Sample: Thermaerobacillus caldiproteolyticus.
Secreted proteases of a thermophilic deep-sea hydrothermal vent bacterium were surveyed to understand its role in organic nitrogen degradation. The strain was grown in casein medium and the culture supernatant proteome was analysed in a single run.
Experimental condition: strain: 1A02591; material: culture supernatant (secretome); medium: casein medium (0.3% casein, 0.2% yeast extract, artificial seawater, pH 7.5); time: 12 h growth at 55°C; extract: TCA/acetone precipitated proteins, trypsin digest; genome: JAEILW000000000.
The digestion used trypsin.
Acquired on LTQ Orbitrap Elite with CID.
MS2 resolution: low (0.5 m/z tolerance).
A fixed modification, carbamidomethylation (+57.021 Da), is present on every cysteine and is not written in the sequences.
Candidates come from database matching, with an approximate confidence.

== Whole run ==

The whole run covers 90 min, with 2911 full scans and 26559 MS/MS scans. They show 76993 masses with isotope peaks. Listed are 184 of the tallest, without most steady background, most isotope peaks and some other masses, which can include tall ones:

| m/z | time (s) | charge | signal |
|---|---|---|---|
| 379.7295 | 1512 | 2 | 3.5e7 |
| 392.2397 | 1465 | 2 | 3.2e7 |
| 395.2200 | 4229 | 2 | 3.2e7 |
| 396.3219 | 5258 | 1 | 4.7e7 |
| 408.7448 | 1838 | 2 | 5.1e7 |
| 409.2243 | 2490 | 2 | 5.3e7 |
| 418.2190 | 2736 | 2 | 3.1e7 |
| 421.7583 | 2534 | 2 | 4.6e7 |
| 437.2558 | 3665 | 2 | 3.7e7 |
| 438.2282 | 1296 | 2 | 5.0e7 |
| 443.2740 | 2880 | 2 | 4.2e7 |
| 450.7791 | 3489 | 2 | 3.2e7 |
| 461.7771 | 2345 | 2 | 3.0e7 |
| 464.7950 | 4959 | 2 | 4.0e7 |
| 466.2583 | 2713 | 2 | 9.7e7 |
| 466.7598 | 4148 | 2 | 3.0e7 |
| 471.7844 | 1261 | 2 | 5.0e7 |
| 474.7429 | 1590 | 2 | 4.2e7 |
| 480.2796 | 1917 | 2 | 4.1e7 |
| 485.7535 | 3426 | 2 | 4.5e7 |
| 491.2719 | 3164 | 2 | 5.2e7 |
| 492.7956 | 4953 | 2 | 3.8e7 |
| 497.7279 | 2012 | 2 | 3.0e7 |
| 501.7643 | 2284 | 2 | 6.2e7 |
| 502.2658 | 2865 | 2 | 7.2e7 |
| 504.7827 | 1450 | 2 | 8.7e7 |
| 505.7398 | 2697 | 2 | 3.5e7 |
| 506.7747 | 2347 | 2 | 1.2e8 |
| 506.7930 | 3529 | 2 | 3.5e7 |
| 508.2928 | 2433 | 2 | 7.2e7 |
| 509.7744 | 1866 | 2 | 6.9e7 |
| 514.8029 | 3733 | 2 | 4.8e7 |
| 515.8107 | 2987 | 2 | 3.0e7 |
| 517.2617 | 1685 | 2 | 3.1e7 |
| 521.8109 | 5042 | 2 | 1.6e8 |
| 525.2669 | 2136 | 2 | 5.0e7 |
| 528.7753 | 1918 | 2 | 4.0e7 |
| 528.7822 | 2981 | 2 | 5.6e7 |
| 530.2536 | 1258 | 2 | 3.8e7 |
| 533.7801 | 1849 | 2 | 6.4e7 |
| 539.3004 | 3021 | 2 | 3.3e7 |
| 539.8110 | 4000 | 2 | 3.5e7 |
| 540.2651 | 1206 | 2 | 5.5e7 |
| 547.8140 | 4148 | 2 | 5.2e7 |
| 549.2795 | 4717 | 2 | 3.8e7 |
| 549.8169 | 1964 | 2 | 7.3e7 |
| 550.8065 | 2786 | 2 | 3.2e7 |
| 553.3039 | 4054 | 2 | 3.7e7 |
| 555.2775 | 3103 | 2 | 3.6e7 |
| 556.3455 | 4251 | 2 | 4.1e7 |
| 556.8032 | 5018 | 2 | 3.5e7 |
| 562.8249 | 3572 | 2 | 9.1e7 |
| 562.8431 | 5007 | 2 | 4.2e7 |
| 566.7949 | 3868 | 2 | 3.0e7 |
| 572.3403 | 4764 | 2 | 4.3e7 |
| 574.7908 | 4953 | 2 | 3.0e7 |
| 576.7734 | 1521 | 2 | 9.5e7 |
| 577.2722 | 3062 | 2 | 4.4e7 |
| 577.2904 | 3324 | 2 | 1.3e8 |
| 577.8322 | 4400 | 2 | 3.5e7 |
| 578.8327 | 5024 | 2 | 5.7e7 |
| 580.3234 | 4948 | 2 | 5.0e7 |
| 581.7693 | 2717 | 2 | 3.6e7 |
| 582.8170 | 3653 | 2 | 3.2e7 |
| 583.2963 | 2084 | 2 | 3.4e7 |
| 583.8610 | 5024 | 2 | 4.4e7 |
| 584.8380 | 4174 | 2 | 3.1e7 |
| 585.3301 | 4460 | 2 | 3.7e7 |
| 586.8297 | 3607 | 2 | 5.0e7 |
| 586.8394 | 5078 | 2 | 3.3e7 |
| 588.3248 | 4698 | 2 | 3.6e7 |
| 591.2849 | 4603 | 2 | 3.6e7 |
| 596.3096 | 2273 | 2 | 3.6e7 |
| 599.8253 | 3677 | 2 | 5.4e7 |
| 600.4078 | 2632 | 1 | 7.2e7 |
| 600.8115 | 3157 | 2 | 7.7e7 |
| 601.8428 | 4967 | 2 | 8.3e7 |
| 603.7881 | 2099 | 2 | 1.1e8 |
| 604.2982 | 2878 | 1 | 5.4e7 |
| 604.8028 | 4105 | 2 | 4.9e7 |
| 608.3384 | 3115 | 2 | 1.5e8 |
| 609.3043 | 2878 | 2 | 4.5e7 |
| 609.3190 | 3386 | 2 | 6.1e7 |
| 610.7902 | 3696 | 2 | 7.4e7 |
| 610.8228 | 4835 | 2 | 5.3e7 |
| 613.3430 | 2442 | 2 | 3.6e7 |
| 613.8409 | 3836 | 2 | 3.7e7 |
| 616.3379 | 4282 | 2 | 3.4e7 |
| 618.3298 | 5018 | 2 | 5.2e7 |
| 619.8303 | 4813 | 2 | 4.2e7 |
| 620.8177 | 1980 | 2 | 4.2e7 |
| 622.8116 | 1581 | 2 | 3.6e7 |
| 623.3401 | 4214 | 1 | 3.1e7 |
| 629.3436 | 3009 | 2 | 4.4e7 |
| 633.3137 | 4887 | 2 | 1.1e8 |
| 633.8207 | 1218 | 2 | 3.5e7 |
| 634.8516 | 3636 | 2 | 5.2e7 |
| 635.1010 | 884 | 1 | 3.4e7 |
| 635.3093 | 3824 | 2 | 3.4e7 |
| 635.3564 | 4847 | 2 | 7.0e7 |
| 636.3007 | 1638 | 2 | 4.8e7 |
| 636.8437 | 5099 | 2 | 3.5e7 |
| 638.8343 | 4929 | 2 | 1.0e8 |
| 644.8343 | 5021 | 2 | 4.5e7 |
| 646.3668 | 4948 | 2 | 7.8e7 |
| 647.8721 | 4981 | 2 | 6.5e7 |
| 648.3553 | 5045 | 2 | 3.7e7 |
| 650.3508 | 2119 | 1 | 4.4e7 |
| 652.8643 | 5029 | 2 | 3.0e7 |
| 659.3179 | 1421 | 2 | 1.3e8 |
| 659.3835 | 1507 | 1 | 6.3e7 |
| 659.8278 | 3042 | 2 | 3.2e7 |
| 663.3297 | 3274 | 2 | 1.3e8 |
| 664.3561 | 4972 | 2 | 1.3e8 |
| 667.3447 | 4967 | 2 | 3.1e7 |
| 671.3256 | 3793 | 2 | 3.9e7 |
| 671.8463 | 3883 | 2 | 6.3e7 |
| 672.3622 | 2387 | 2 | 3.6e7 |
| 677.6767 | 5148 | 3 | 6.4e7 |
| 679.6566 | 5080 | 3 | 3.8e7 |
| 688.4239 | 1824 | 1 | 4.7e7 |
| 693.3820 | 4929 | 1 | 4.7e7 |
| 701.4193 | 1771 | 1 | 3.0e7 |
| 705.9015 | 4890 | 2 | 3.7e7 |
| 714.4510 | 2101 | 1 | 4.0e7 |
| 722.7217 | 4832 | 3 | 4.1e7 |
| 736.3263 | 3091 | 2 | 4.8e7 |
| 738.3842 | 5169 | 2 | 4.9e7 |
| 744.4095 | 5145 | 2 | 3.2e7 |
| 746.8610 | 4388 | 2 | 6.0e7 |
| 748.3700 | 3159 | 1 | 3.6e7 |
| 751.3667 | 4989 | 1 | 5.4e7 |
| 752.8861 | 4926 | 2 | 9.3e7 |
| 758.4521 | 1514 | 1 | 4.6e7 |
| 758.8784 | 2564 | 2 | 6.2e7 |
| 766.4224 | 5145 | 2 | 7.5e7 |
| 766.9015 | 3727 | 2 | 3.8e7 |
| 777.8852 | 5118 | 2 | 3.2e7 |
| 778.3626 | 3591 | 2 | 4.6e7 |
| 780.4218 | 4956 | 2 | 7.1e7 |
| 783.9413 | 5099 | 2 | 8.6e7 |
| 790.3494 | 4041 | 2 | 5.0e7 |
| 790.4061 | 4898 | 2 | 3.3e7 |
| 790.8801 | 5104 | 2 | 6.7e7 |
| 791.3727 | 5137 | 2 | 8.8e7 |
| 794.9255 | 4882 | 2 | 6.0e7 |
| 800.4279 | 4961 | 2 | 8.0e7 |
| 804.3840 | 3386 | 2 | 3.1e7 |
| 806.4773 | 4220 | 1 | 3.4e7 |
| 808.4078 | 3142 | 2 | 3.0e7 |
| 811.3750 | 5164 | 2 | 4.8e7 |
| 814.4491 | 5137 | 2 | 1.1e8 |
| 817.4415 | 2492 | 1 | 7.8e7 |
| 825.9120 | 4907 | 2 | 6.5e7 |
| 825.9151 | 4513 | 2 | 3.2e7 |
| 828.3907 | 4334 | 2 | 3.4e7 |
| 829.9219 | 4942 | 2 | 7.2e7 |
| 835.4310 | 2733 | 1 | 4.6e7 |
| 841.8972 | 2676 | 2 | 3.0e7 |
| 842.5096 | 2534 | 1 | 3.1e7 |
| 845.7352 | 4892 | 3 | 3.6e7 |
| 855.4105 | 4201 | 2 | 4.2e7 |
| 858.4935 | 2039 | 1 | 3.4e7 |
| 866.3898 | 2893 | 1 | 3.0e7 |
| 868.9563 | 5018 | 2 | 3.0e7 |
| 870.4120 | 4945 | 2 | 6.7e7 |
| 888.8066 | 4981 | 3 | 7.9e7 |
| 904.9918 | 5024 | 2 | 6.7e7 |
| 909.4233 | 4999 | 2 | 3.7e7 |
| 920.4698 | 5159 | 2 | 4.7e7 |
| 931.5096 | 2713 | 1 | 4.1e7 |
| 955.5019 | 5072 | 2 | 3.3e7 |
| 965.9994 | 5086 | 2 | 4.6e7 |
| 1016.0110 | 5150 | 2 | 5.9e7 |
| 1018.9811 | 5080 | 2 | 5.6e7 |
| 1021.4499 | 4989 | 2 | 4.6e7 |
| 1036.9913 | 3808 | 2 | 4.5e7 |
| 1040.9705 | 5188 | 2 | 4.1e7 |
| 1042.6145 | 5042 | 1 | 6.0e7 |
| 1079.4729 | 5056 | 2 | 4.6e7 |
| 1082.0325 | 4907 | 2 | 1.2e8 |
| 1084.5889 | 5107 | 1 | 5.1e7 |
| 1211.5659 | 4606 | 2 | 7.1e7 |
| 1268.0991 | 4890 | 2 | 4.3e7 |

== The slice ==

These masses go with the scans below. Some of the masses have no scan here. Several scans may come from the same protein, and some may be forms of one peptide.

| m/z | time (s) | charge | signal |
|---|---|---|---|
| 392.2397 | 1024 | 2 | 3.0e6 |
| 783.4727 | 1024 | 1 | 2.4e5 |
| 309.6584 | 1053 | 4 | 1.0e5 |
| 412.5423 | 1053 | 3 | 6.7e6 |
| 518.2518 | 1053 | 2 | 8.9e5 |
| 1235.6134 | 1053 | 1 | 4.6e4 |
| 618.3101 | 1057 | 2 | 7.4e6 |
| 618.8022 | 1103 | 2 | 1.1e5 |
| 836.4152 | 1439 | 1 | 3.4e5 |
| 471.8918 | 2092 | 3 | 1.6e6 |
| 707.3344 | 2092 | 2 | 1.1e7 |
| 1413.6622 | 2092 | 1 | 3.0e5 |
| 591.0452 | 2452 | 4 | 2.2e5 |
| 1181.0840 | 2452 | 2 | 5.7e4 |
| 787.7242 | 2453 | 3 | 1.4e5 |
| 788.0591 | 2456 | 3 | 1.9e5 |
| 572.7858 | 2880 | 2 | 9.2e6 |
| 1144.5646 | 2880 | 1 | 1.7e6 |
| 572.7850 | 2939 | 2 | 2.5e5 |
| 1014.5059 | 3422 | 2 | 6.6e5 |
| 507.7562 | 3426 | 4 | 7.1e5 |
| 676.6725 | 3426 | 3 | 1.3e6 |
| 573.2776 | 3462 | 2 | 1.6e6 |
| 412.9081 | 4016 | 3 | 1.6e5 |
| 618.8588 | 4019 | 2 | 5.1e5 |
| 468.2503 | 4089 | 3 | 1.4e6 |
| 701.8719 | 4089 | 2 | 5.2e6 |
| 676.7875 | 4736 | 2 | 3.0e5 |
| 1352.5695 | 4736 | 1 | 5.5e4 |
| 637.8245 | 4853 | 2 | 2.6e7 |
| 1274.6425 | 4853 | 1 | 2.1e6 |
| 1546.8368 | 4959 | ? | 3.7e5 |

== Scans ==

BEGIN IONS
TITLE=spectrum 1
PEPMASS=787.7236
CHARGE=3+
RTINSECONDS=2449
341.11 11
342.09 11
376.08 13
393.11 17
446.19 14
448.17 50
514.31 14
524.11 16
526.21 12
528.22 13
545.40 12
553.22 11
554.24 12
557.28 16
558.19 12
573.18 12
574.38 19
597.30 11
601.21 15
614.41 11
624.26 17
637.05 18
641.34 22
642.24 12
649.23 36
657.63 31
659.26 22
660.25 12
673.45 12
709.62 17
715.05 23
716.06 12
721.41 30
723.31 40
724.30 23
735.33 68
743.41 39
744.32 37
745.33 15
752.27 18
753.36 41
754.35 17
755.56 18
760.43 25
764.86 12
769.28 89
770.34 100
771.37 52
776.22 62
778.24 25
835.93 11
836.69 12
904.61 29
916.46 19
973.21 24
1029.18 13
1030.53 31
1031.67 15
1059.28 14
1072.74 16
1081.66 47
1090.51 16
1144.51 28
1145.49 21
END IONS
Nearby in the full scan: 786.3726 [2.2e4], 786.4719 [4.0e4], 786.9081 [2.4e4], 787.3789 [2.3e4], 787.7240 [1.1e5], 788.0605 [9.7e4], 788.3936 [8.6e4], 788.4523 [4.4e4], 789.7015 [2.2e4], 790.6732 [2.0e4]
Candidate: SITDHHANVNKNNYYTLAGTK (prob. 99%)
Labelled peaks:
  376.08 y4
  545.40 b10^2
  554.24 b5
  637.05 y11^2
  649.23 y17^3
  721.41 y19^3
  723.31 b13^2
  743.41 y13^2
  753.36 y7
  754.35 y7 13C
  835.93 y15^2
  904.61 y16^2
  916.46 y8
  973.21 y17^2
  1029.18 b18^2
  1030.53 y9
  1031.67 y9 13C
  1144.51 y10
  1145.49 y10 13C

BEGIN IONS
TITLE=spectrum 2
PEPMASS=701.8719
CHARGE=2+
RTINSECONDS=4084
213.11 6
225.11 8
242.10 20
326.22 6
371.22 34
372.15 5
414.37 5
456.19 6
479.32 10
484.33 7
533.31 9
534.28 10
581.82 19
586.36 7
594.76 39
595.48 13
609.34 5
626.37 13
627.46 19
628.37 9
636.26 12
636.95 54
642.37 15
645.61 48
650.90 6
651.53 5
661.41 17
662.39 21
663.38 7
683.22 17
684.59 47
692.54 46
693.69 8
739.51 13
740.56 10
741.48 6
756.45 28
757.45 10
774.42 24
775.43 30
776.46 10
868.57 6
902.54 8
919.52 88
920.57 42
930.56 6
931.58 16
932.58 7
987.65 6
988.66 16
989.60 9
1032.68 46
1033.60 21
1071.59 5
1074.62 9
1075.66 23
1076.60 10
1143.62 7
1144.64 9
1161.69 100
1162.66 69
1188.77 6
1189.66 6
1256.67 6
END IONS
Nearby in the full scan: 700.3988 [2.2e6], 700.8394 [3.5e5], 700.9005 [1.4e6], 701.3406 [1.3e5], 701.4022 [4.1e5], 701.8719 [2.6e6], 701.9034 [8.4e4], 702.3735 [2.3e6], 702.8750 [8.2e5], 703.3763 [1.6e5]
Candidate: IQEIYNYFGKK (prob. 99%)
Labelled peaks:
  225.11 b2-NH3
  242.10 b2
  371.22 b3
  372.15 b3 13C
  456.19 a4
  479.32 y4
  484.33 b4
  642.37 y5
  645.61 y10^2
  692.54 p-H2O^2
  739.51 y6-NH3
  756.45 y6
  757.45 y6 13C
  902.54 y7-NH3
  919.52 y7
  920.57 y7 13C
  1032.68 y8
  1033.60 y8 13C
  1071.59 b8
  1143.62 y9-H2O
  1144.64 y9-NH3
  1161.69 y9
  1162.66 y9 13C
  1256.67 b10

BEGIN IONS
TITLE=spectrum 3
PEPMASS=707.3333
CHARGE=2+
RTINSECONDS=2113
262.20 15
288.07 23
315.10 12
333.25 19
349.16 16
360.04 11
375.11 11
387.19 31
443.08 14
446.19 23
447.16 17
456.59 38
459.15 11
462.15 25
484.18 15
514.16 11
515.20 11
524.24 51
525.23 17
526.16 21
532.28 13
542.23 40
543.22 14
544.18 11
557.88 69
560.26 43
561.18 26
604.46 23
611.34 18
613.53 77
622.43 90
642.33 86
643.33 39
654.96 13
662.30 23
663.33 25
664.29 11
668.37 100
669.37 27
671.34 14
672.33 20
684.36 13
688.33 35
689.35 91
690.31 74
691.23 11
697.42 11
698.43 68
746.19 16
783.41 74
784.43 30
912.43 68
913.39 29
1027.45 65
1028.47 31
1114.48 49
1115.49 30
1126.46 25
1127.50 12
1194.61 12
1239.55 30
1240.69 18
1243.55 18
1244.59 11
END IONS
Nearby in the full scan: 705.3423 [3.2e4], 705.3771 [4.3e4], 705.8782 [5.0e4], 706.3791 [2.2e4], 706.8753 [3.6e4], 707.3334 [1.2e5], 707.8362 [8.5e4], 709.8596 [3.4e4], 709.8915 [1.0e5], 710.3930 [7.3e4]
Candidate: GLESDEDGSHVIR (prob. 99%)
Labelled peaks:
  288.07 y2
  387.19 b4 or y3
  456.59 y8^2
  484.18 b5-H2O
  514.16 y9^2 or b10^2
  524.24 y4
  525.23 y4 13C
  557.88 y10^2
  611.34 y5
  622.43 y11^2
  668.37 y6
  669.37 y6 13C
  698.43 p-H2O^2
  746.19 b7
  783.41 y7
  784.43 y7 13C
  912.43 y8
  913.39 y8 13C
  1027.45 y9
  1028.47 y9 13C
  1114.48 y10
  1115.49 y10 13C
  1126.46 b11
  1127.50 b11 13C
  1239.55 b12
  1240.69 b12 13C
  1243.55 y11
  1244.59 y11 13C

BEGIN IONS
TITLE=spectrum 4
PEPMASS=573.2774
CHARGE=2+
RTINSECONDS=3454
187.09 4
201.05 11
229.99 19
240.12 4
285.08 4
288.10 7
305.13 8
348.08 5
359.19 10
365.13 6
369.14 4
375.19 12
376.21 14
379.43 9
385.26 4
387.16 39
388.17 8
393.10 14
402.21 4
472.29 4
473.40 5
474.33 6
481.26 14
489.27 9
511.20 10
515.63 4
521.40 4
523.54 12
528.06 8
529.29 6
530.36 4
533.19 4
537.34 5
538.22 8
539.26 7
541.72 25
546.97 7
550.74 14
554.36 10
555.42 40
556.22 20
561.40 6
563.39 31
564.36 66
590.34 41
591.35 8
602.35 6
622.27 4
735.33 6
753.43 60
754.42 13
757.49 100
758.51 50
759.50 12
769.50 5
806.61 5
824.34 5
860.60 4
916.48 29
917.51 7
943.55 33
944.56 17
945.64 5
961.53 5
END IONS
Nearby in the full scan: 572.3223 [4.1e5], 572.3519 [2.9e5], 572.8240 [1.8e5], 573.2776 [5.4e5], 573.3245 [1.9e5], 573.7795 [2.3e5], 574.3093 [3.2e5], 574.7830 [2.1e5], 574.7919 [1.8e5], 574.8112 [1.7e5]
Compared with scan 1, the neutral mass is about 1215.61 Da lighter. Shared peaks include that scan's y4, y7 and y8.
Candidate: NN(+0.98)YYTLAGTK (prob. 55%); alternatively N(+0.98)NYYTLAGTK (prob. 40%)
Too few site-determining ions to place the modification firmly.
Labelled peaks under the best match:
  229.99 b2
  288.10 y3-NH3
  305.13 y3
  359.19 y4-NH3
  365.13 a3
  375.19 b3-H2O
  376.21 y4
  393.10 b3
  472.29 y5-NH3
  489.27 y5
  538.22 b4-H2O
  556.22 b4
  564.36 p-H2O^2
  590.34 y6
  591.35 y6 13C
  735.33 y7-H2O
  753.43 y7
  754.42 y7 13C
  824.34 b7-NH3
  916.48 y8
  917.51 y8 13C

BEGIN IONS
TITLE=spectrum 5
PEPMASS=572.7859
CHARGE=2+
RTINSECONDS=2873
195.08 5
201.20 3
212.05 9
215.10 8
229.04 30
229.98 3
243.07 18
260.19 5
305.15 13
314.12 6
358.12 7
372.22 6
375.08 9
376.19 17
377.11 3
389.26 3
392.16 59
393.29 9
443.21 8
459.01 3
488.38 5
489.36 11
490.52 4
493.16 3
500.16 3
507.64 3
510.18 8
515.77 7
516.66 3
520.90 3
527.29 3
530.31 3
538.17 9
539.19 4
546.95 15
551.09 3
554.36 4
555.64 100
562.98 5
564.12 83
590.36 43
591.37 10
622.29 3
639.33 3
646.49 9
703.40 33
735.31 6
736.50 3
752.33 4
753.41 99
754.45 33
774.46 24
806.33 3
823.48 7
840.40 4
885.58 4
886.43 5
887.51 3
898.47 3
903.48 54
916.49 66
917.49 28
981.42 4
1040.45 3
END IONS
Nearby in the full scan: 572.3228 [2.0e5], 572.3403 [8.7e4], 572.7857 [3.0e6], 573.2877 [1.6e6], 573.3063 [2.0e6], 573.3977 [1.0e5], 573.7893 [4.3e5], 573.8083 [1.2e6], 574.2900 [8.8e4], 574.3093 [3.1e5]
Against scan 1, this peptide measures about 1216.59 Da lighter. Recurring here: that scan's y4, y7 and y8.
Candidate: NNYYTLAGTK (prob. 99%)
Labelled peaks:
  201.20 a2
  212.05 b2-NH3
  229.04 b2
  305.15 y3
  358.12 y4-H2O
  375.08 b3-NH3
  376.19 y4
  377.11 y4 13C
  392.16 b3
  393.29 b3 13C
  489.36 y5
  490.52 y5 13C
  515.77 y9^2
  527.29 a4
  538.17 b4-NH3
  539.19 b4-NH3 13C
  564.12 p-H2O^2
  590.36 y6
  591.37 y6 13C
  639.33 b5-NH3
  735.31 y7-H2O
  736.50 y7-H2O 13C
  752.33 b6-NH3
  753.41 y7
  754.45 y7 13C
  840.40 b7
  898.47 y8-H2O
  916.49 y8
  917.49 y8 13C
  981.42 b9-NH3

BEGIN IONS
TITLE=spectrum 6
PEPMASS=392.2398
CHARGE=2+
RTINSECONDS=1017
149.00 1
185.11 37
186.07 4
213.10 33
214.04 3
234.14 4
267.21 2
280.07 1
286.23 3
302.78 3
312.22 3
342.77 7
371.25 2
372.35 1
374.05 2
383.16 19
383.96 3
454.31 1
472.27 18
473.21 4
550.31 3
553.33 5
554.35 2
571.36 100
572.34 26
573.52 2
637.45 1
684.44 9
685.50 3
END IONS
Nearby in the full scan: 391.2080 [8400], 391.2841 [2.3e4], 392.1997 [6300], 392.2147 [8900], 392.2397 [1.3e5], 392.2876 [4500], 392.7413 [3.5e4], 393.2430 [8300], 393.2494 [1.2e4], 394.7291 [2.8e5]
Candidate: VLVTHSK (prob. 99%)
Labelled peaks:
  185.11 a2
  213.10 b2
  234.14 y2
  286.23 y5^2
  312.22 b3
  342.77 y6^2
  371.25 y3
  383.16 p-H2O^2
  472.27 y4
  473.21 y4 13C
  550.31 b5
  553.33 y5-H2O
  571.36 y5
  572.34 y5 13C
  637.45 b6
  684.44 y6
  685.50 y6 13C

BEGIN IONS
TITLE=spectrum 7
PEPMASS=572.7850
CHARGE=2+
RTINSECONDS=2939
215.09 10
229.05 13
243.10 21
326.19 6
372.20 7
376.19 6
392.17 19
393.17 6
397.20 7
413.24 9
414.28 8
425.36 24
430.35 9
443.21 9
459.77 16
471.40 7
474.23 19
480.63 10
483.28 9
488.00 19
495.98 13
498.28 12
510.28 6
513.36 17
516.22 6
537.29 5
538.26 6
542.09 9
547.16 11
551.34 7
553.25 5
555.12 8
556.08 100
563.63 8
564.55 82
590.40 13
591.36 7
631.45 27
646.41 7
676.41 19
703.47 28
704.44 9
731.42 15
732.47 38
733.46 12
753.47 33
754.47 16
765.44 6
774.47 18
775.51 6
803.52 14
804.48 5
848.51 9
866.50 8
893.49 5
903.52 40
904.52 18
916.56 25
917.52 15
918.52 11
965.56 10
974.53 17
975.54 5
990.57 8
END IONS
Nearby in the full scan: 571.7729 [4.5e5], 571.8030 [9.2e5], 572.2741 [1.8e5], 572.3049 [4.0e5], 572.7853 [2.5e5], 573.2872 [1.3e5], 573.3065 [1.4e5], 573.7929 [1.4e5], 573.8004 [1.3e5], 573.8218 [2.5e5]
The same precursor as scan 5. Shared peaks include scan 5's b2, b3, y4, y6, y7 and y8.
Candidate: NNYYTLAGTK (prob. 98%)
Labelled peaks:
  229.05 b2
  376.19 y4
  392.17 b3
  393.17 b3 13C
  471.40 y5-H2O
  537.29 b4-H2O
  538.26 b4-NH3
  555.12 b4
  590.40 y6
  591.36 y6 13C
  753.47 y7
  754.47 y7 13C
  916.56 y8
  917.52 y8 13C

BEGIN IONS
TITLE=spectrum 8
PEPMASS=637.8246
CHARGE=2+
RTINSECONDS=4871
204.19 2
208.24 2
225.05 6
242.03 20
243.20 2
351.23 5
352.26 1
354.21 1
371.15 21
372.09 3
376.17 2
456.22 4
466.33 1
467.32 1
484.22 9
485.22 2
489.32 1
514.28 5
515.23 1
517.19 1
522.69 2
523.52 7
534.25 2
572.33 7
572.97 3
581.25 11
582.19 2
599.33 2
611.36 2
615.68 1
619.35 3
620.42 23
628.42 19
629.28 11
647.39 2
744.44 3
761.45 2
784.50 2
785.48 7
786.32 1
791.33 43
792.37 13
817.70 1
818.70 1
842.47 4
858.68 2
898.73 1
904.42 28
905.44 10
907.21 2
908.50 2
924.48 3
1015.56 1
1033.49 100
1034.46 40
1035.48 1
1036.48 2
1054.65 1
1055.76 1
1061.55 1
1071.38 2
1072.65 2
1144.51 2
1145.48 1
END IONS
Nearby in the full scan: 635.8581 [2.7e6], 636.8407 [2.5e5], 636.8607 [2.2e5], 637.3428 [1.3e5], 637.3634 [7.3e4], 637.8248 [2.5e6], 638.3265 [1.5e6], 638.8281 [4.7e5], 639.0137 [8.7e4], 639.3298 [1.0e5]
Compared with scan 2, this peptide measures about 128.09 Da lighter. The peaks in common include that scan's b2, b3, b4 and b8. Moved by the same mass: scan 2's y4 to 351.23 (y3 here), y5 to 514.28 (y4 here), y6 to 628.42 (y5 here), y7 to 791.33 (y6 here), y8 to 904.42 (y7 here).
Candidate: IQEIYNYFGK (prob. 99%)
Labelled peaks:
  204.19 y2
  225.05 b2-NH3
  242.03 b2
  351.23 y3
  352.26 y3 13C
  371.15 b3
  372.09 b3 13C
  456.22 a4
  484.22 b4
  485.22 b4 13C
  514.28 y4
  515.23 y4 13C
  572.33 y9-H2O^2
  581.25 y9^2
  611.36 y5-NH3
  619.35 a5
  628.42 y5
  744.44 b6-NH3
  791.33 y6
  792.37 y6 13C
  904.42 y7
  905.44 y7 13C
  924.48 b7
  1033.49 y8
  1034.46 y8 13C
  1071.38 b8

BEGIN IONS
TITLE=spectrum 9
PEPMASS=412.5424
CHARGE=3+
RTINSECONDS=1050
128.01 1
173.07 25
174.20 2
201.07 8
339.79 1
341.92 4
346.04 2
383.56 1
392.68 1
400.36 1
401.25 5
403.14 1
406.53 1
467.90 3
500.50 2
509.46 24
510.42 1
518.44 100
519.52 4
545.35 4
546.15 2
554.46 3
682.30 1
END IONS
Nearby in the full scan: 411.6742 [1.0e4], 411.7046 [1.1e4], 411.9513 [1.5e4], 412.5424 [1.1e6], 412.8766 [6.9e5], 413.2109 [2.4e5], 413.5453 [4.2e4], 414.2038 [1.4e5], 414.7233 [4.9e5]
Candidate: SITDHHANVNK (prob. 90%)
Labelled peaks:
  173.07 a2
  201.07 b2
  341.92 y6^2
  401.25 y7-H2O^2
  467.90 y8^2
  509.46 y9-H2O^2
  518.44 y9^2
  554.46 b5

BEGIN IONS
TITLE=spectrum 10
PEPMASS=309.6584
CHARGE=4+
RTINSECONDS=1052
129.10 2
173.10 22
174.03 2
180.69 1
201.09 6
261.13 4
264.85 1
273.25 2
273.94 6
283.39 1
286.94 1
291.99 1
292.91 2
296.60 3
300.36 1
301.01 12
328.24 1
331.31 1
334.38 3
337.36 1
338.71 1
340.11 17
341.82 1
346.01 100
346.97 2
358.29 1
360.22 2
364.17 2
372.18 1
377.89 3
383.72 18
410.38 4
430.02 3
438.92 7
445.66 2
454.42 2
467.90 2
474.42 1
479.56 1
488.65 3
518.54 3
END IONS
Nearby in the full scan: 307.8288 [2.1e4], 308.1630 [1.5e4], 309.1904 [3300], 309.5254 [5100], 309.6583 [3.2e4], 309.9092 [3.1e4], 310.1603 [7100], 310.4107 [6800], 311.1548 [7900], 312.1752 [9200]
Candidate: SITDHHANVNK (prob. 99%)
Labelled peaks:
  173.10 a2
  201.09 b2
  261.13 y2
  346.01 b6^2 or y9^3
  383.72 y10^3
  410.38 y7^2
  438.92 b8^2
  467.90 y8^2

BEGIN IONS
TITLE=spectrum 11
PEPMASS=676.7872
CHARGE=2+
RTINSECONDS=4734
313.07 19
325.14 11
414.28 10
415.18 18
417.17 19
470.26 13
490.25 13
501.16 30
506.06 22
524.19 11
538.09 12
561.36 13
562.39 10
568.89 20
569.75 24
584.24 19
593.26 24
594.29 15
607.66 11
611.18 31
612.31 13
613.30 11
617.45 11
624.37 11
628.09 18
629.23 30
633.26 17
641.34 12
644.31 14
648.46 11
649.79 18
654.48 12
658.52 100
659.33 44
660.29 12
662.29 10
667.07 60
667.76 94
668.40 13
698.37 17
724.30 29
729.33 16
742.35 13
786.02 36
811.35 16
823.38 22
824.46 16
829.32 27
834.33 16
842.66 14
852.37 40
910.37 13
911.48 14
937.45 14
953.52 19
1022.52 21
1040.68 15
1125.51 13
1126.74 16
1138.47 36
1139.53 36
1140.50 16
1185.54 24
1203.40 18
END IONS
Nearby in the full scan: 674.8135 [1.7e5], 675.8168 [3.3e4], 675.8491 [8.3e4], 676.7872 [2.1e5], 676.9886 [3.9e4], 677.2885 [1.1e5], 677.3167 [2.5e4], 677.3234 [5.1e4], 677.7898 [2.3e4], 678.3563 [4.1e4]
Candidate: SDGTYSLQTSYM (prob. 99%)
Labelled peaks:
  313.07 y2
  501.16 y4
  506.06 b5-H2O
  524.19 b5
  593.26 b6-H2O
  611.18 b6
  612.31 b6 13C
  629.23 y5
  667.76 p-H2O^2
  724.30 b7
  742.35 y6
  811.35 y7-H2O
  829.32 y7
  834.33 b8-H2O
  852.37 b8
  953.52 b9
  1185.54 b11-H2O
  1203.40 b11

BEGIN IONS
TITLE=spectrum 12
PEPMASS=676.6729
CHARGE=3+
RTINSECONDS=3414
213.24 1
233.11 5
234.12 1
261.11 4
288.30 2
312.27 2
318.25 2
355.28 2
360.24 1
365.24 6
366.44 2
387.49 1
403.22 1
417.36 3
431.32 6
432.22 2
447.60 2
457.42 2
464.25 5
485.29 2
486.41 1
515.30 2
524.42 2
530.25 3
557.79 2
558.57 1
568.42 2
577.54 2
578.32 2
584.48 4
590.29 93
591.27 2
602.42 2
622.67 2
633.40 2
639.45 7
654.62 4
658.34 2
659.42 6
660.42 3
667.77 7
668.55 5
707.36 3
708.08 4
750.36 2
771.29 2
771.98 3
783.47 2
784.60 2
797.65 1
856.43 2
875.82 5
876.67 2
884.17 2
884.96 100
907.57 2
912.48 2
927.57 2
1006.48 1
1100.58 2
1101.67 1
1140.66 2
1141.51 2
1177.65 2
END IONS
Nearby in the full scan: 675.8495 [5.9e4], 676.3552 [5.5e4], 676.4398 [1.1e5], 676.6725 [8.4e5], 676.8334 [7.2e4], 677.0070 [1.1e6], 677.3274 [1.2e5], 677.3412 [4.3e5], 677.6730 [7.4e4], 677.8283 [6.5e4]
Candidate: LFPEKGLESDEDGSHVIR (prob. 90%)
Labelled peaks:
  233.11 a2
  261.11 b2
  524.42 y4
  590.29 y16^3
  707.36 y13^2
  927.57 b17^2

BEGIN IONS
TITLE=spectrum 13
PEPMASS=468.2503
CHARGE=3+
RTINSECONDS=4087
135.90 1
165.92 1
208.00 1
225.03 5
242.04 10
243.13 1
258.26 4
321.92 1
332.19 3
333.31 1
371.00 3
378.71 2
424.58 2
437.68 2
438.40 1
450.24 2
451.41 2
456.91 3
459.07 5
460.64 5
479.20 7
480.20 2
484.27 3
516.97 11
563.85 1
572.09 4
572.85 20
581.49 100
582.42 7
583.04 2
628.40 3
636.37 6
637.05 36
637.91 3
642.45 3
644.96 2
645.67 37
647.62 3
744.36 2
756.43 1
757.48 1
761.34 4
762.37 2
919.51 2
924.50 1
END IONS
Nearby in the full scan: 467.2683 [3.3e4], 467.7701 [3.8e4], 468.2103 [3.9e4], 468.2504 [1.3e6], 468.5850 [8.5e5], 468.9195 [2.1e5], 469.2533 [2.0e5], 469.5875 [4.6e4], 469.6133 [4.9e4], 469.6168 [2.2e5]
Same neutral mass as scan 2, at another charge and at about the same time. Recurring here: that scan's b2, b3, b4, y4, y5 and y10^2.
Candidate: IQEIYNYFGKK (prob. 99%)
Labelled peaks:
  225.03 b2-NH3
  242.04 b2
  258.26 y2-NH3
  332.19 y3
  371.00 b3
  378.71 y6^2
  479.20 y4
  480.20 y4 13C
  484.27 b4
  516.97 y8^2
  581.49 y9^2
  636.37 y10-H2O^2
  642.45 y5
  645.67 y10^2
  761.34 b6
  762.37 b6 13C

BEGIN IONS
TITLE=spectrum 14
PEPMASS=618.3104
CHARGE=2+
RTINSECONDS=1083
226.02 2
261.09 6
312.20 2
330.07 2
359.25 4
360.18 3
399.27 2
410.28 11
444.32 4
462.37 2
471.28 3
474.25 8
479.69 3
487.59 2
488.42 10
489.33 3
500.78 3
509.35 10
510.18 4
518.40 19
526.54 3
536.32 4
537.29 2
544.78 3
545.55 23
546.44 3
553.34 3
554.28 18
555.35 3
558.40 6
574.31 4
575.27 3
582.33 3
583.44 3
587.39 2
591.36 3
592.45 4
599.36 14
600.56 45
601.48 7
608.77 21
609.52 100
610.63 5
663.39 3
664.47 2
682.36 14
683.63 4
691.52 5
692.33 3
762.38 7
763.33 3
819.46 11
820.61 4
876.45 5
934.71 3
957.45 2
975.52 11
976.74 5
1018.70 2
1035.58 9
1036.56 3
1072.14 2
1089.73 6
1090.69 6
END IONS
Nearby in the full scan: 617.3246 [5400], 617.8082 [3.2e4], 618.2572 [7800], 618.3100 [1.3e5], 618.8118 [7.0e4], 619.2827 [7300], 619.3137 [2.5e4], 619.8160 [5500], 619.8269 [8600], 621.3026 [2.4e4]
Against scan 1, this peptide measures about 1125.54 Da lighter. Recurring here: scan 1's b5 and b10^2. Moved by the same mass, divided by the ion's charge: scan 1's y17^2 to 410.28 (y7^2 here).
Candidate: SITDHHANVNK (prob. 99%)
Labelled peaks:
  399.27 b4-H2O
  410.28 y7^2
  474.25 y4
  488.42 b9^2
  509.35 y9-H2O^2
  518.40 y9^2
  536.32 b5-H2O
  545.55 b10^2
  554.28 b5
  555.35 b5 13C
  609.52 p-H2O^2
  663.39 a6
  682.36 y6
  762.38 b7
  763.33 b7 13C
  819.46 y7
  820.61 y7 13C
  876.45 b8
  957.45 b9-H2O
  975.52 b9
  1035.58 y9
  1036.56 y9 13C

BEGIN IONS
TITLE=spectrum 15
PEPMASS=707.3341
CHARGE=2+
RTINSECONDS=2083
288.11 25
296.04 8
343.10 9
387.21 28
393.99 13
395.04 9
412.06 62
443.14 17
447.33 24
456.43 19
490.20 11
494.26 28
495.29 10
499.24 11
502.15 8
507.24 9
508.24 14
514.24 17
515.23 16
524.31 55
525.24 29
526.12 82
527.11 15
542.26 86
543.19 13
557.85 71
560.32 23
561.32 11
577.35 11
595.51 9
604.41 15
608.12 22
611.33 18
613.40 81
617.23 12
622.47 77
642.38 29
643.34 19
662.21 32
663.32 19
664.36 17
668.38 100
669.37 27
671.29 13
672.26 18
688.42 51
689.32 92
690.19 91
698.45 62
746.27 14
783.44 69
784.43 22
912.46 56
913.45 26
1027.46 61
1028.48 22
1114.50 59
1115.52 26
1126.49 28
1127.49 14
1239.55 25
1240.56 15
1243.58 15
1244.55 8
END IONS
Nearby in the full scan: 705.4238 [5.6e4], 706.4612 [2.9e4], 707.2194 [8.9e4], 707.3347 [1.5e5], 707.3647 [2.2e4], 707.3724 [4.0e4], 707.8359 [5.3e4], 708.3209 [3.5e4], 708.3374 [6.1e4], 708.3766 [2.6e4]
The same precursor as scan 3. The peaks in common include scan 3's y6, y7, y8, y9, y10, y10^2, y11 and y11^2.
Candidate: GLESDEDGSHVIR (prob. 99%)
Labelled peaks:
  288.11 y2
  387.21 b4 or y3
  502.15 b5
  514.24 y9^2 or b10^2
  524.31 y4
  557.85 y10^2
  611.33 y5
  622.47 y11^2
  668.38 y6
  669.37 y6 13C
  698.45 p-H2O^2
  746.27 b7
  783.44 y7
  784.43 y7 13C
  912.46 y8
  913.45 y8 13C
  1027.46 y9
  1028.48 y9 13C
  1114.50 y10
  1115.52 y10 13C
  1126.49 b11
  1127.49 b11 13C
  1239.55 b12
  1240.56 b12 13C
  1243.58 y11
  1244.55 y11 13C

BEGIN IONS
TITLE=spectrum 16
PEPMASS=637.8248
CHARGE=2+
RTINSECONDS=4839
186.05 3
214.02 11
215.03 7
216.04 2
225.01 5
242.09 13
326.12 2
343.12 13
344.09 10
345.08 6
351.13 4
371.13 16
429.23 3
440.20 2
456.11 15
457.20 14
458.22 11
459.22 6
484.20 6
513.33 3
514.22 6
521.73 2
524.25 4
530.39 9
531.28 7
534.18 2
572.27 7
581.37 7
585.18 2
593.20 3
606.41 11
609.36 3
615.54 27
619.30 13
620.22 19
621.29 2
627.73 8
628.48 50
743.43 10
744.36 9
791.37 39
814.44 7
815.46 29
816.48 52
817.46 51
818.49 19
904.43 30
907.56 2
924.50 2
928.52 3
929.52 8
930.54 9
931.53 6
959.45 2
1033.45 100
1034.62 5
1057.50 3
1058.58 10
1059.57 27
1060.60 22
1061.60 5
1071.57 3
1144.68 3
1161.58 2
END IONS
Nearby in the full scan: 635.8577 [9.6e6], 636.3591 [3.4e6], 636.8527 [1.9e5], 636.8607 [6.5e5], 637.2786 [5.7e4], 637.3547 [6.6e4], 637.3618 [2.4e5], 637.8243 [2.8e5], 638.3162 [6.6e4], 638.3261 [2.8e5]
The same precursor as scan 8. The peaks in common include that scan's b7, b8, y3, y4, y6, y7, y8 and y9^2.
Candidate: IQEIYNYFGK (prob. 99%)
Labelled peaks:
  186.05 y2-H2O
  214.02 a2
  225.01 b2-NH3
  242.09 b2
  343.12 a3
  351.13 y3
  371.13 b3
  484.20 b4
  514.22 y4
  581.37 y9^2
  619.30 a5
  743.43 b6-H2O
  791.37 y6
  904.43 y7
  924.50 b7
  1033.45 y8
  1034.62 y8 13C
  1071.57 b8
  1161.58 y9

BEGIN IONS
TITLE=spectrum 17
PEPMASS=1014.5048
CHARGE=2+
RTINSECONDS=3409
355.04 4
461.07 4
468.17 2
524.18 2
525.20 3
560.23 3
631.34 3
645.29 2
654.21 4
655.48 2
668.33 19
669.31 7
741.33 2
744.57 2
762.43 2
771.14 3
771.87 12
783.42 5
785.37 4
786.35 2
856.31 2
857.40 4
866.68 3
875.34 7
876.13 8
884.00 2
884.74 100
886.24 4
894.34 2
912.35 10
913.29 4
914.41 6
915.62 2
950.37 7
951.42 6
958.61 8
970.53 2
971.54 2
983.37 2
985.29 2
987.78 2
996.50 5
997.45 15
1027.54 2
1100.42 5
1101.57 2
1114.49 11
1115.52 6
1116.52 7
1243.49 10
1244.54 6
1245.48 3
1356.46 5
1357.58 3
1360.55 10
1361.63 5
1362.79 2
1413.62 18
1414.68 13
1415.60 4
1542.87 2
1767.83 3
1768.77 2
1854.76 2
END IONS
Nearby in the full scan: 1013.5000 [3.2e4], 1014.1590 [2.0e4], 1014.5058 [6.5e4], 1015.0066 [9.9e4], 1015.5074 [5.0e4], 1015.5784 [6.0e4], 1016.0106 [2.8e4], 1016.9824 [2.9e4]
Against scan 15, this peptide measures about 614.34 Da heavier. Shared peaks include that scan's y4, y6, y7, y8, y9, y10 and y11. Shifted by that mass: scan 15's b5 to 1116.52 (b10 here), b7 to 1360.55 (b12 here).
Candidate: LFPEKGLESDEDGSHVIR (prob. 99%)
Labelled peaks:
  524.18 y4
  654.21 b6-H2O
  668.33 y6
  669.31 y6 13C
  762.43 y14-H2O^2
  771.87 y14^2
  783.42 y7
  785.37 b7
  786.35 b7 13C
  875.34 y16-H2O^2
  884.74 y16^2
  894.34 y8-H2O
  912.35 y8
  913.29 y8 13C
  914.41 b8
  1027.54 y9
  1114.49 y10
  1115.52 y10 13C
  1116.52 b10
  1243.49 y11
  1244.54 y11 13C
  1356.46 y12
  1357.58 y12 13C
  1360.55 b12
  1361.63 b12 13C
  1413.62 y13
  1414.68 y13 13C
  1767.83 y16
  1768.77 y16 13C

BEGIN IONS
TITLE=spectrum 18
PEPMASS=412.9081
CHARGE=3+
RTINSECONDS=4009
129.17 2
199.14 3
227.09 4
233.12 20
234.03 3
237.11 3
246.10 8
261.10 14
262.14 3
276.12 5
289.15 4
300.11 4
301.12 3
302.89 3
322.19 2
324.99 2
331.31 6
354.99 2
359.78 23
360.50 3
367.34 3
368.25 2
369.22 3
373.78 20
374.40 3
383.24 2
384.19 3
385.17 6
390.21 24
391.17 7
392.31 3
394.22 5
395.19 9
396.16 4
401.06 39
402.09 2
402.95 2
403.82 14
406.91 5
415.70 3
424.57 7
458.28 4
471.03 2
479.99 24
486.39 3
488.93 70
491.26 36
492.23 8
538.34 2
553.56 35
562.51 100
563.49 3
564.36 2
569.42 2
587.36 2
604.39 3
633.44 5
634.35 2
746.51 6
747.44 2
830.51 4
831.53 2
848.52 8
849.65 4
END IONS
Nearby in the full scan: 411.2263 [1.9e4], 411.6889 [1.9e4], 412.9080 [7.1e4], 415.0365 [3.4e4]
Candidate: IFKPFLTTNR (prob. 99%)
Labelled peaks:
  233.12 a2
  261.10 b2
  289.15 y2
  302.89 y5^2
  373.78 b6^2
  390.21 y3
  391.17 y3 13C
  479.99 y8-H2O^2
  486.39 b4
  488.93 y8^2
  491.26 y4
  492.23 y4 13C
  553.56 y9-H2O^2
  562.51 y9^2
  604.39 y5
  633.44 b5
  634.35 b5 13C
  746.51 b6
  747.44 b6 13C
  848.52 y7
  849.65 y7 13C

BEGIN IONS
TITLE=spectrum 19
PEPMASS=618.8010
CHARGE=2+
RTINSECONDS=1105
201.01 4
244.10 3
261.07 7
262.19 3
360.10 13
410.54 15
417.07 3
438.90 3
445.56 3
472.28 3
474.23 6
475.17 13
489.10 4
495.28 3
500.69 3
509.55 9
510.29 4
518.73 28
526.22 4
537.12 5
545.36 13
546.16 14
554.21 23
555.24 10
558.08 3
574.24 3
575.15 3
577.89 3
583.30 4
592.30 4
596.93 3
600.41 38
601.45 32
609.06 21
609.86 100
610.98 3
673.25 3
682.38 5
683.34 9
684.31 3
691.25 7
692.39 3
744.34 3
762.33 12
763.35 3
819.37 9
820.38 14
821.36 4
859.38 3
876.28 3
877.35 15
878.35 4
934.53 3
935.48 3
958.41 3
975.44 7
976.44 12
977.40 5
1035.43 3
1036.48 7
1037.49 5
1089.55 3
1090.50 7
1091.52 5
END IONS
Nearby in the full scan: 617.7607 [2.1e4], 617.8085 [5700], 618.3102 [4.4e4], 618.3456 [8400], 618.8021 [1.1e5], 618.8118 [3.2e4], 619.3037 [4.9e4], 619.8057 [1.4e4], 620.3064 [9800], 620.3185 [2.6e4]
Relative to scan 14, the neutral mass is about 0.98 Da heavier. Shared peaks include scan 14's b5, b7, y7^2 and y9^2.
Candidate: SITDHHAN(+0.98)VNK (prob. 90%); alternatively SITDHHANVN(+0.98)K (prob. 10%)
Too few site-determining ions to place the modification firmly.
Labelled peaks under the best match:
  201.01 b2
  244.10 y2-NH3
  261.07 y2
  360.10 y3
  410.54 y7^2
  417.07 b4
  475.17 y4
  518.73 y9^2
  526.22 a5
  546.16 y5
  554.21 b5
  555.24 b5 13C
  609.86 p-H2O^2
  673.25 b6-H2O
  683.34 y6
  684.31 y6 13C
  691.25 b6
  692.39 b6 13C
  744.34 b7-H2O
  762.33 b7
  763.35 b7 13C
  820.38 y7
  821.36 y7 13C
  859.38 b8-H2O
  877.35 b8
  878.35 b8 13C
  935.48 y8
  958.41 b9-H2O
  976.44 b9
  977.40 b9 13C
  1036.48 y9
  1037.49 y9 13C
  1090.50 b10
  1091.52 b10 13C

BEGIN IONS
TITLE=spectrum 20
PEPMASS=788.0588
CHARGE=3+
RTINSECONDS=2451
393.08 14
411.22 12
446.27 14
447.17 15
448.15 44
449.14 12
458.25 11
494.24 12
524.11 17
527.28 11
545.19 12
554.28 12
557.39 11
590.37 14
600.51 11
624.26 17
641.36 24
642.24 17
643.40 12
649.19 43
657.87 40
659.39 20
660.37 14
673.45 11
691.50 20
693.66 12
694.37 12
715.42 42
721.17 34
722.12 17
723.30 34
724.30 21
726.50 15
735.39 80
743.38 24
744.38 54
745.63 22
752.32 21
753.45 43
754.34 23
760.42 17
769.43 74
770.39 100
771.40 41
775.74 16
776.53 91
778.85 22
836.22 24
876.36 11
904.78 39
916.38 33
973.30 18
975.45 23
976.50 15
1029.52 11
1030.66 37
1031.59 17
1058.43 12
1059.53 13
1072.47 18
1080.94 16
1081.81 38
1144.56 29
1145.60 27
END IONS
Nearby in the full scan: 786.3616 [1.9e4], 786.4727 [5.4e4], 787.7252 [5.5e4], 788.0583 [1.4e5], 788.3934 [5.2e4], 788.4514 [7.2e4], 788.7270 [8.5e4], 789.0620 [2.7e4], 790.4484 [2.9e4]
Candidate: SITDHHANVNKNNYYTLAGTK selected as M+1 (prob. 98%)
Labelled peaks:
  545.19 b10^2
  554.28 b5
  590.37 y6
  649.19 y17^3
  721.17 y19^3
  723.30 b13^2
  743.38 y13^2
  744.38 b7-H2O
  753.45 y7
  754.34 y7 13C
  836.22 y15^2
  876.36 b8
  904.78 y16^2
  916.38 y8
  973.30 y17^2
  975.45 b9
  976.50 b9 13C
  1030.66 y18^2 or y9
  1080.94 y19^2
  1144.56 y10

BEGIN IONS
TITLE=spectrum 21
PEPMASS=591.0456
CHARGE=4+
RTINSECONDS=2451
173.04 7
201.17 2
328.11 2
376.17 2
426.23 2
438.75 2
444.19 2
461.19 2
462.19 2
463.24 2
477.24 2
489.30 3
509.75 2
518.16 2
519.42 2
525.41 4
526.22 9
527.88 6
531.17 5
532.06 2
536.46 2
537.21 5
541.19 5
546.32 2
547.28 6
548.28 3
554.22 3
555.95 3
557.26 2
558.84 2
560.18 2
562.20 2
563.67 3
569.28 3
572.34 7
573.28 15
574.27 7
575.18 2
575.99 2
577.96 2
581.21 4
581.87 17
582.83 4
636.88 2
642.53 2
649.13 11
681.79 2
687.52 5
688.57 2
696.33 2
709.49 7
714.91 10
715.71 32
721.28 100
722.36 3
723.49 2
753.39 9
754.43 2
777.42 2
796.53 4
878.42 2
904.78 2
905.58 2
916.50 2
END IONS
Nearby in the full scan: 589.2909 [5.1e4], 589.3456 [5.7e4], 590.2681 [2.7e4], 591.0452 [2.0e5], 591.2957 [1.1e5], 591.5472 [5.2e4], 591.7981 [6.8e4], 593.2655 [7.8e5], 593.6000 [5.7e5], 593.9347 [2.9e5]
The same neutral mass as scan 1, in a different charge state and at about the same time. Shared peaks include that scan's b5, y4, y7, y17^3 and y19^3.
Candidate: SITDHHANVNKNNYYTLAGTK (prob. 99%)
Labelled peaks:
  173.04 a2
  201.17 b2
  376.17 y4
  489.30 y5
  526.22 a5
  554.22 b5
  572.34 y6-H2O
  573.28 y6-NH3 or y10^2
  649.13 y17^3
  721.28 y19^3
  753.39 y7
  754.43 y7 13C

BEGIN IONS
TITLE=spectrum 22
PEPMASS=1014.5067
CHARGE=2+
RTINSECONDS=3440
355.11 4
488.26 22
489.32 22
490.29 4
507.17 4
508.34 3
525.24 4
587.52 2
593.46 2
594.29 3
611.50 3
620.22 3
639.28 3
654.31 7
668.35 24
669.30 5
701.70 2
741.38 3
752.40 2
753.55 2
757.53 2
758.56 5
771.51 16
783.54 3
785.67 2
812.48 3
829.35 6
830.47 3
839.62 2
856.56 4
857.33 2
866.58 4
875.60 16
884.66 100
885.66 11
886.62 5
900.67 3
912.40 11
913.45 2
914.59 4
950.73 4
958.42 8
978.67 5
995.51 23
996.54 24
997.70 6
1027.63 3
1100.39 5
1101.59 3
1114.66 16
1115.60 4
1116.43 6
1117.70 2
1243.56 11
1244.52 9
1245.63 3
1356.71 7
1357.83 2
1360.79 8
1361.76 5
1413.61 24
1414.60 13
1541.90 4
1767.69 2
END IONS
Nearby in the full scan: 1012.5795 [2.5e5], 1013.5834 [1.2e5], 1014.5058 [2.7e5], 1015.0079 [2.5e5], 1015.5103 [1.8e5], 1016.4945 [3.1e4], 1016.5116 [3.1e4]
The same precursor as scan 17. Recurring here: that scan's y9, y10, y11, y12, y13, y14^2, y16 and y16^2.
Candidate: LFPEKGLESDEDGSHVIR (prob. 99%)
Labelled peaks:
  593.46 y5-H2O
  594.29 y5-NH3
  611.50 y5
  654.31 b6-H2O
  668.35 y6
  669.30 y6 13C
  757.53 a7
  771.51 y14^2
  783.54 y7
  875.60 y16-H2O^2
  884.66 y16^2
  912.40 y8
  913.45 y8 13C
  914.59 b8
  1027.63 y9
  1114.66 y10
  1115.60 y10 13C
  1116.43 b10
  1243.56 y11
  1244.52 y11 13C
  1356.71 y12
  1357.83 y12 13C
  1360.79 b12
  1361.76 b12 13C
  1413.61 y13
  1414.60 y13 13C
  1541.90 y14
  1767.69 y16

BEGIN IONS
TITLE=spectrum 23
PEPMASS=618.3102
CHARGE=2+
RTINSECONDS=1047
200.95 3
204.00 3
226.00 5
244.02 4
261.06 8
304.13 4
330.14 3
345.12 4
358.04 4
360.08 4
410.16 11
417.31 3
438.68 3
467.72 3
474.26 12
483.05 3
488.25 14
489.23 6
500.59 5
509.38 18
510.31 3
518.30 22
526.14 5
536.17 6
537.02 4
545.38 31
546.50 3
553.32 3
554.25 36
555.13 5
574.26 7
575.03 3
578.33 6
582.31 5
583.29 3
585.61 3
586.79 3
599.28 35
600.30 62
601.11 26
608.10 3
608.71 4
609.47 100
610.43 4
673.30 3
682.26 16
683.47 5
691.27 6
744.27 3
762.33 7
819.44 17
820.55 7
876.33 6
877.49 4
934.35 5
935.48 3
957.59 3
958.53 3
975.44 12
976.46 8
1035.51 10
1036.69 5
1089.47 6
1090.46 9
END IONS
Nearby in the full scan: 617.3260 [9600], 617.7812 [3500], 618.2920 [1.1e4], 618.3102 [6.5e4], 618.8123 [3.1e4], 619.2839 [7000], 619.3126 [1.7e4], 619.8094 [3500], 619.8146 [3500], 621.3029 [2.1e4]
Same precursor as scan 14. Recurring here: scan 14's b9, b9^2, y4, y6, y7, y7^2, y9 and y9^2.
Candidate: SITDHHANVNK (prob. 99%)
Labelled peaks:
  244.02 y2-NH3
  261.06 y2
  360.08 y3
  410.16 y7^2
  417.31 b4
  467.72 y8^2
  474.26 y4
  488.25 b9^2
  509.38 y9-H2O^2
  518.30 y9^2
  545.38 y5
  546.50 y5 13C
  554.25 b5
  555.13 b5 13C
  609.47 p-H2O^2
  673.30 b6-H2O
  682.26 y6
  691.27 b6
  744.27 b7-H2O
  762.33 b7
  819.44 y7
  820.55 y7 13C
  876.33 b8
  877.49 b8 13C
  934.35 y8
  935.48 y8 13C
  975.44 b9
  976.46 b9 13C
  1035.51 y9
  1036.69 y9 13C
  1089.47 b10

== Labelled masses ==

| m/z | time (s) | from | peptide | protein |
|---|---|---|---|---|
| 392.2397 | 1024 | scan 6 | VLVTHSK | Triacylglycerol esterase/lipase EstA (Alpha/beta hydrolase family) (A0A7V9Z4R9) |
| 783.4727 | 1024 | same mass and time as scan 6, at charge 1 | VLVTHSK | Triacylglycerol esterase/lipase EstA (Alpha/beta hydrolase family) (A0A7V9Z4R9) |
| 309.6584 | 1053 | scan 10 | SITDHHANVNK | Triacylglycerol esterase/lipase EstA (Alpha/beta hydrolase family) (A0A7V9Z4R9) |
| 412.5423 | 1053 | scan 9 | SITDHHANVNK | Triacylglycerol esterase/lipase EstA (Alpha/beta hydrolase family) (A0A7V9Z4R9) |
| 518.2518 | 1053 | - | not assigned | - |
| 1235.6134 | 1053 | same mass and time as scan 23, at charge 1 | SITDHHANVNK | Triacylglycerol esterase/lipase EstA (Alpha/beta hydrolase family) (A0A7V9Z4R9) |
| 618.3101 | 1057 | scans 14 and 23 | SITDHHANVNK | Triacylglycerol esterase/lipase EstA (Alpha/beta hydrolase family) (A0A7V9Z4R9) |
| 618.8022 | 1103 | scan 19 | SITDHHAN(+0.98)VNK (site uncertain) | Triacylglycerol esterase/lipase EstA (Alpha/beta hydrolase family) (A0A7V9Z4R9) |
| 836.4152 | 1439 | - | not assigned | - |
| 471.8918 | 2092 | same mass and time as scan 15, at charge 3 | GLESDEDGSHVIR | Triacylglycerol esterase/lipase EstA (Alpha/beta hydrolase family) (A0A7V9Z4R9) |
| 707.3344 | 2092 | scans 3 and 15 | GLESDEDGSHVIR | Triacylglycerol esterase/lipase EstA (Alpha/beta hydrolase family) (A0A7V9Z4R9) |
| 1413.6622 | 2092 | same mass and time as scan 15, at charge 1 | GLESDEDGSHVIR | Triacylglycerol esterase/lipase EstA (Alpha/beta hydrolase family) (A0A7V9Z4R9) |
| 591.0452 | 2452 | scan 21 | SITDHHANVNKNNYYTLAGTK | Triacylglycerol esterase/lipase EstA (Alpha/beta hydrolase family) (A0A7V9Z4R9) |
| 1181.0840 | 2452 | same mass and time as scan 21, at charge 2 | SITDHHANVNKNNYYTLAGTK | Triacylglycerol esterase/lipase EstA (Alpha/beta hydrolase family) (A0A7V9Z4R9) |
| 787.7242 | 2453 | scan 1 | SITDHHANVNKNNYYTLAGTK | Triacylglycerol esterase/lipase EstA (Alpha/beta hydrolase family) (A0A7V9Z4R9) |
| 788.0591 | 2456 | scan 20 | SITDHHANVNKNNYYTLAGTK selected as M+1 | Triacylglycerol esterase/lipase EstA (Alpha/beta hydrolase family) (A0A7V9Z4R9) |
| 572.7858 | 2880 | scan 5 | NNYYTLAGTK | Triacylglycerol esterase/lipase EstA (Alpha/beta hydrolase family) (A0A7V9Z4R9) |
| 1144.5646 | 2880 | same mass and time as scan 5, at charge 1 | NNYYTLAGTK | Triacylglycerol esterase/lipase EstA (Alpha/beta hydrolase family) (A0A7V9Z4R9) |
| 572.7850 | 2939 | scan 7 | NNYYTLAGTK | Triacylglycerol esterase/lipase EstA (Alpha/beta hydrolase family) (A0A7V9Z4R9) |
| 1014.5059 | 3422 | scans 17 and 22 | LFPEKGLESDEDGSHVIR | Triacylglycerol esterase/lipase EstA (Alpha/beta hydrolase family) (A0A7V9Z4R9) |
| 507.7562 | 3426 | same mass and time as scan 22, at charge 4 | LFPEKGLESDEDGSHVIR | Triacylglycerol esterase/lipase EstA (Alpha/beta hydrolase family) (A0A7V9Z4R9) |
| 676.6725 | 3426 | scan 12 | LFPEKGLESDEDGSHVIR | Triacylglycerol esterase/lipase EstA (Alpha/beta hydrolase family) (A0A7V9Z4R9) |
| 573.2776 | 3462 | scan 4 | NN(+0.98)YYTLAGTK (site uncertain) | Triacylglycerol esterase/lipase EstA (Alpha/beta hydrolase family) (A0A7V9Z4R9) |
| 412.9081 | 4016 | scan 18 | IFKPFLTTNR | Triacylglycerol esterase/lipase EstA (Alpha/beta hydrolase family) (A0A7V9Z4R9) |
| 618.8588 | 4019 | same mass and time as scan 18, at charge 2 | IFKPFLTTNR | Triacylglycerol esterase/lipase EstA (Alpha/beta hydrolase family) (A0A7V9Z4R9) |
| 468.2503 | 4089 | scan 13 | IQEIYNYFGKK | Triacylglycerol esterase/lipase EstA (Alpha/beta hydrolase family) (A0A7V9Z4R9) |
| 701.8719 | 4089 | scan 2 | IQEIYNYFGKK | Triacylglycerol esterase/lipase EstA (Alpha/beta hydrolase family) (A0A7V9Z4R9) |
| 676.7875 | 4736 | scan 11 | SDGTYSLQTSYM | Triacylglycerol esterase/lipase EstA (Alpha/beta hydrolase family) (A0A7V9Z4R9) |
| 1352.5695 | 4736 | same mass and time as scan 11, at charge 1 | SDGTYSLQTSYM | Triacylglycerol esterase/lipase EstA (Alpha/beta hydrolase family) (A0A7V9Z4R9) |
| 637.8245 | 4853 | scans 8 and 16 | IQEIYNYFGK | Triacylglycerol esterase/lipase EstA (Alpha/beta hydrolase family) (A0A7V9Z4R9) |
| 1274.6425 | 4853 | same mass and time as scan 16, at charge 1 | IQEIYNYFGK | Triacylglycerol esterase/lipase EstA (Alpha/beta hydrolase family) (A0A7V9Z4R9) |
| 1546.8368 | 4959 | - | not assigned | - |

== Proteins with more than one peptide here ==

- Scans 1, 2, 3, 4, 5, 6, 7, 8, 9, 10, 11, 12, 13, 14, 15, 16, 17, 18, 19, 20, 21, 22 and 23: 10 peptides of Triacylglycerol esterase/lipase EstA (Alpha/beta hydrolase family) (HNR31_000822, A0A7V9Z4R9, Thermaerobacillus caldiproteolyticus). These scans cover residues 111-121, 123-129, 182-193, 198-218, 275-284 and 295-312 of its 518 residues.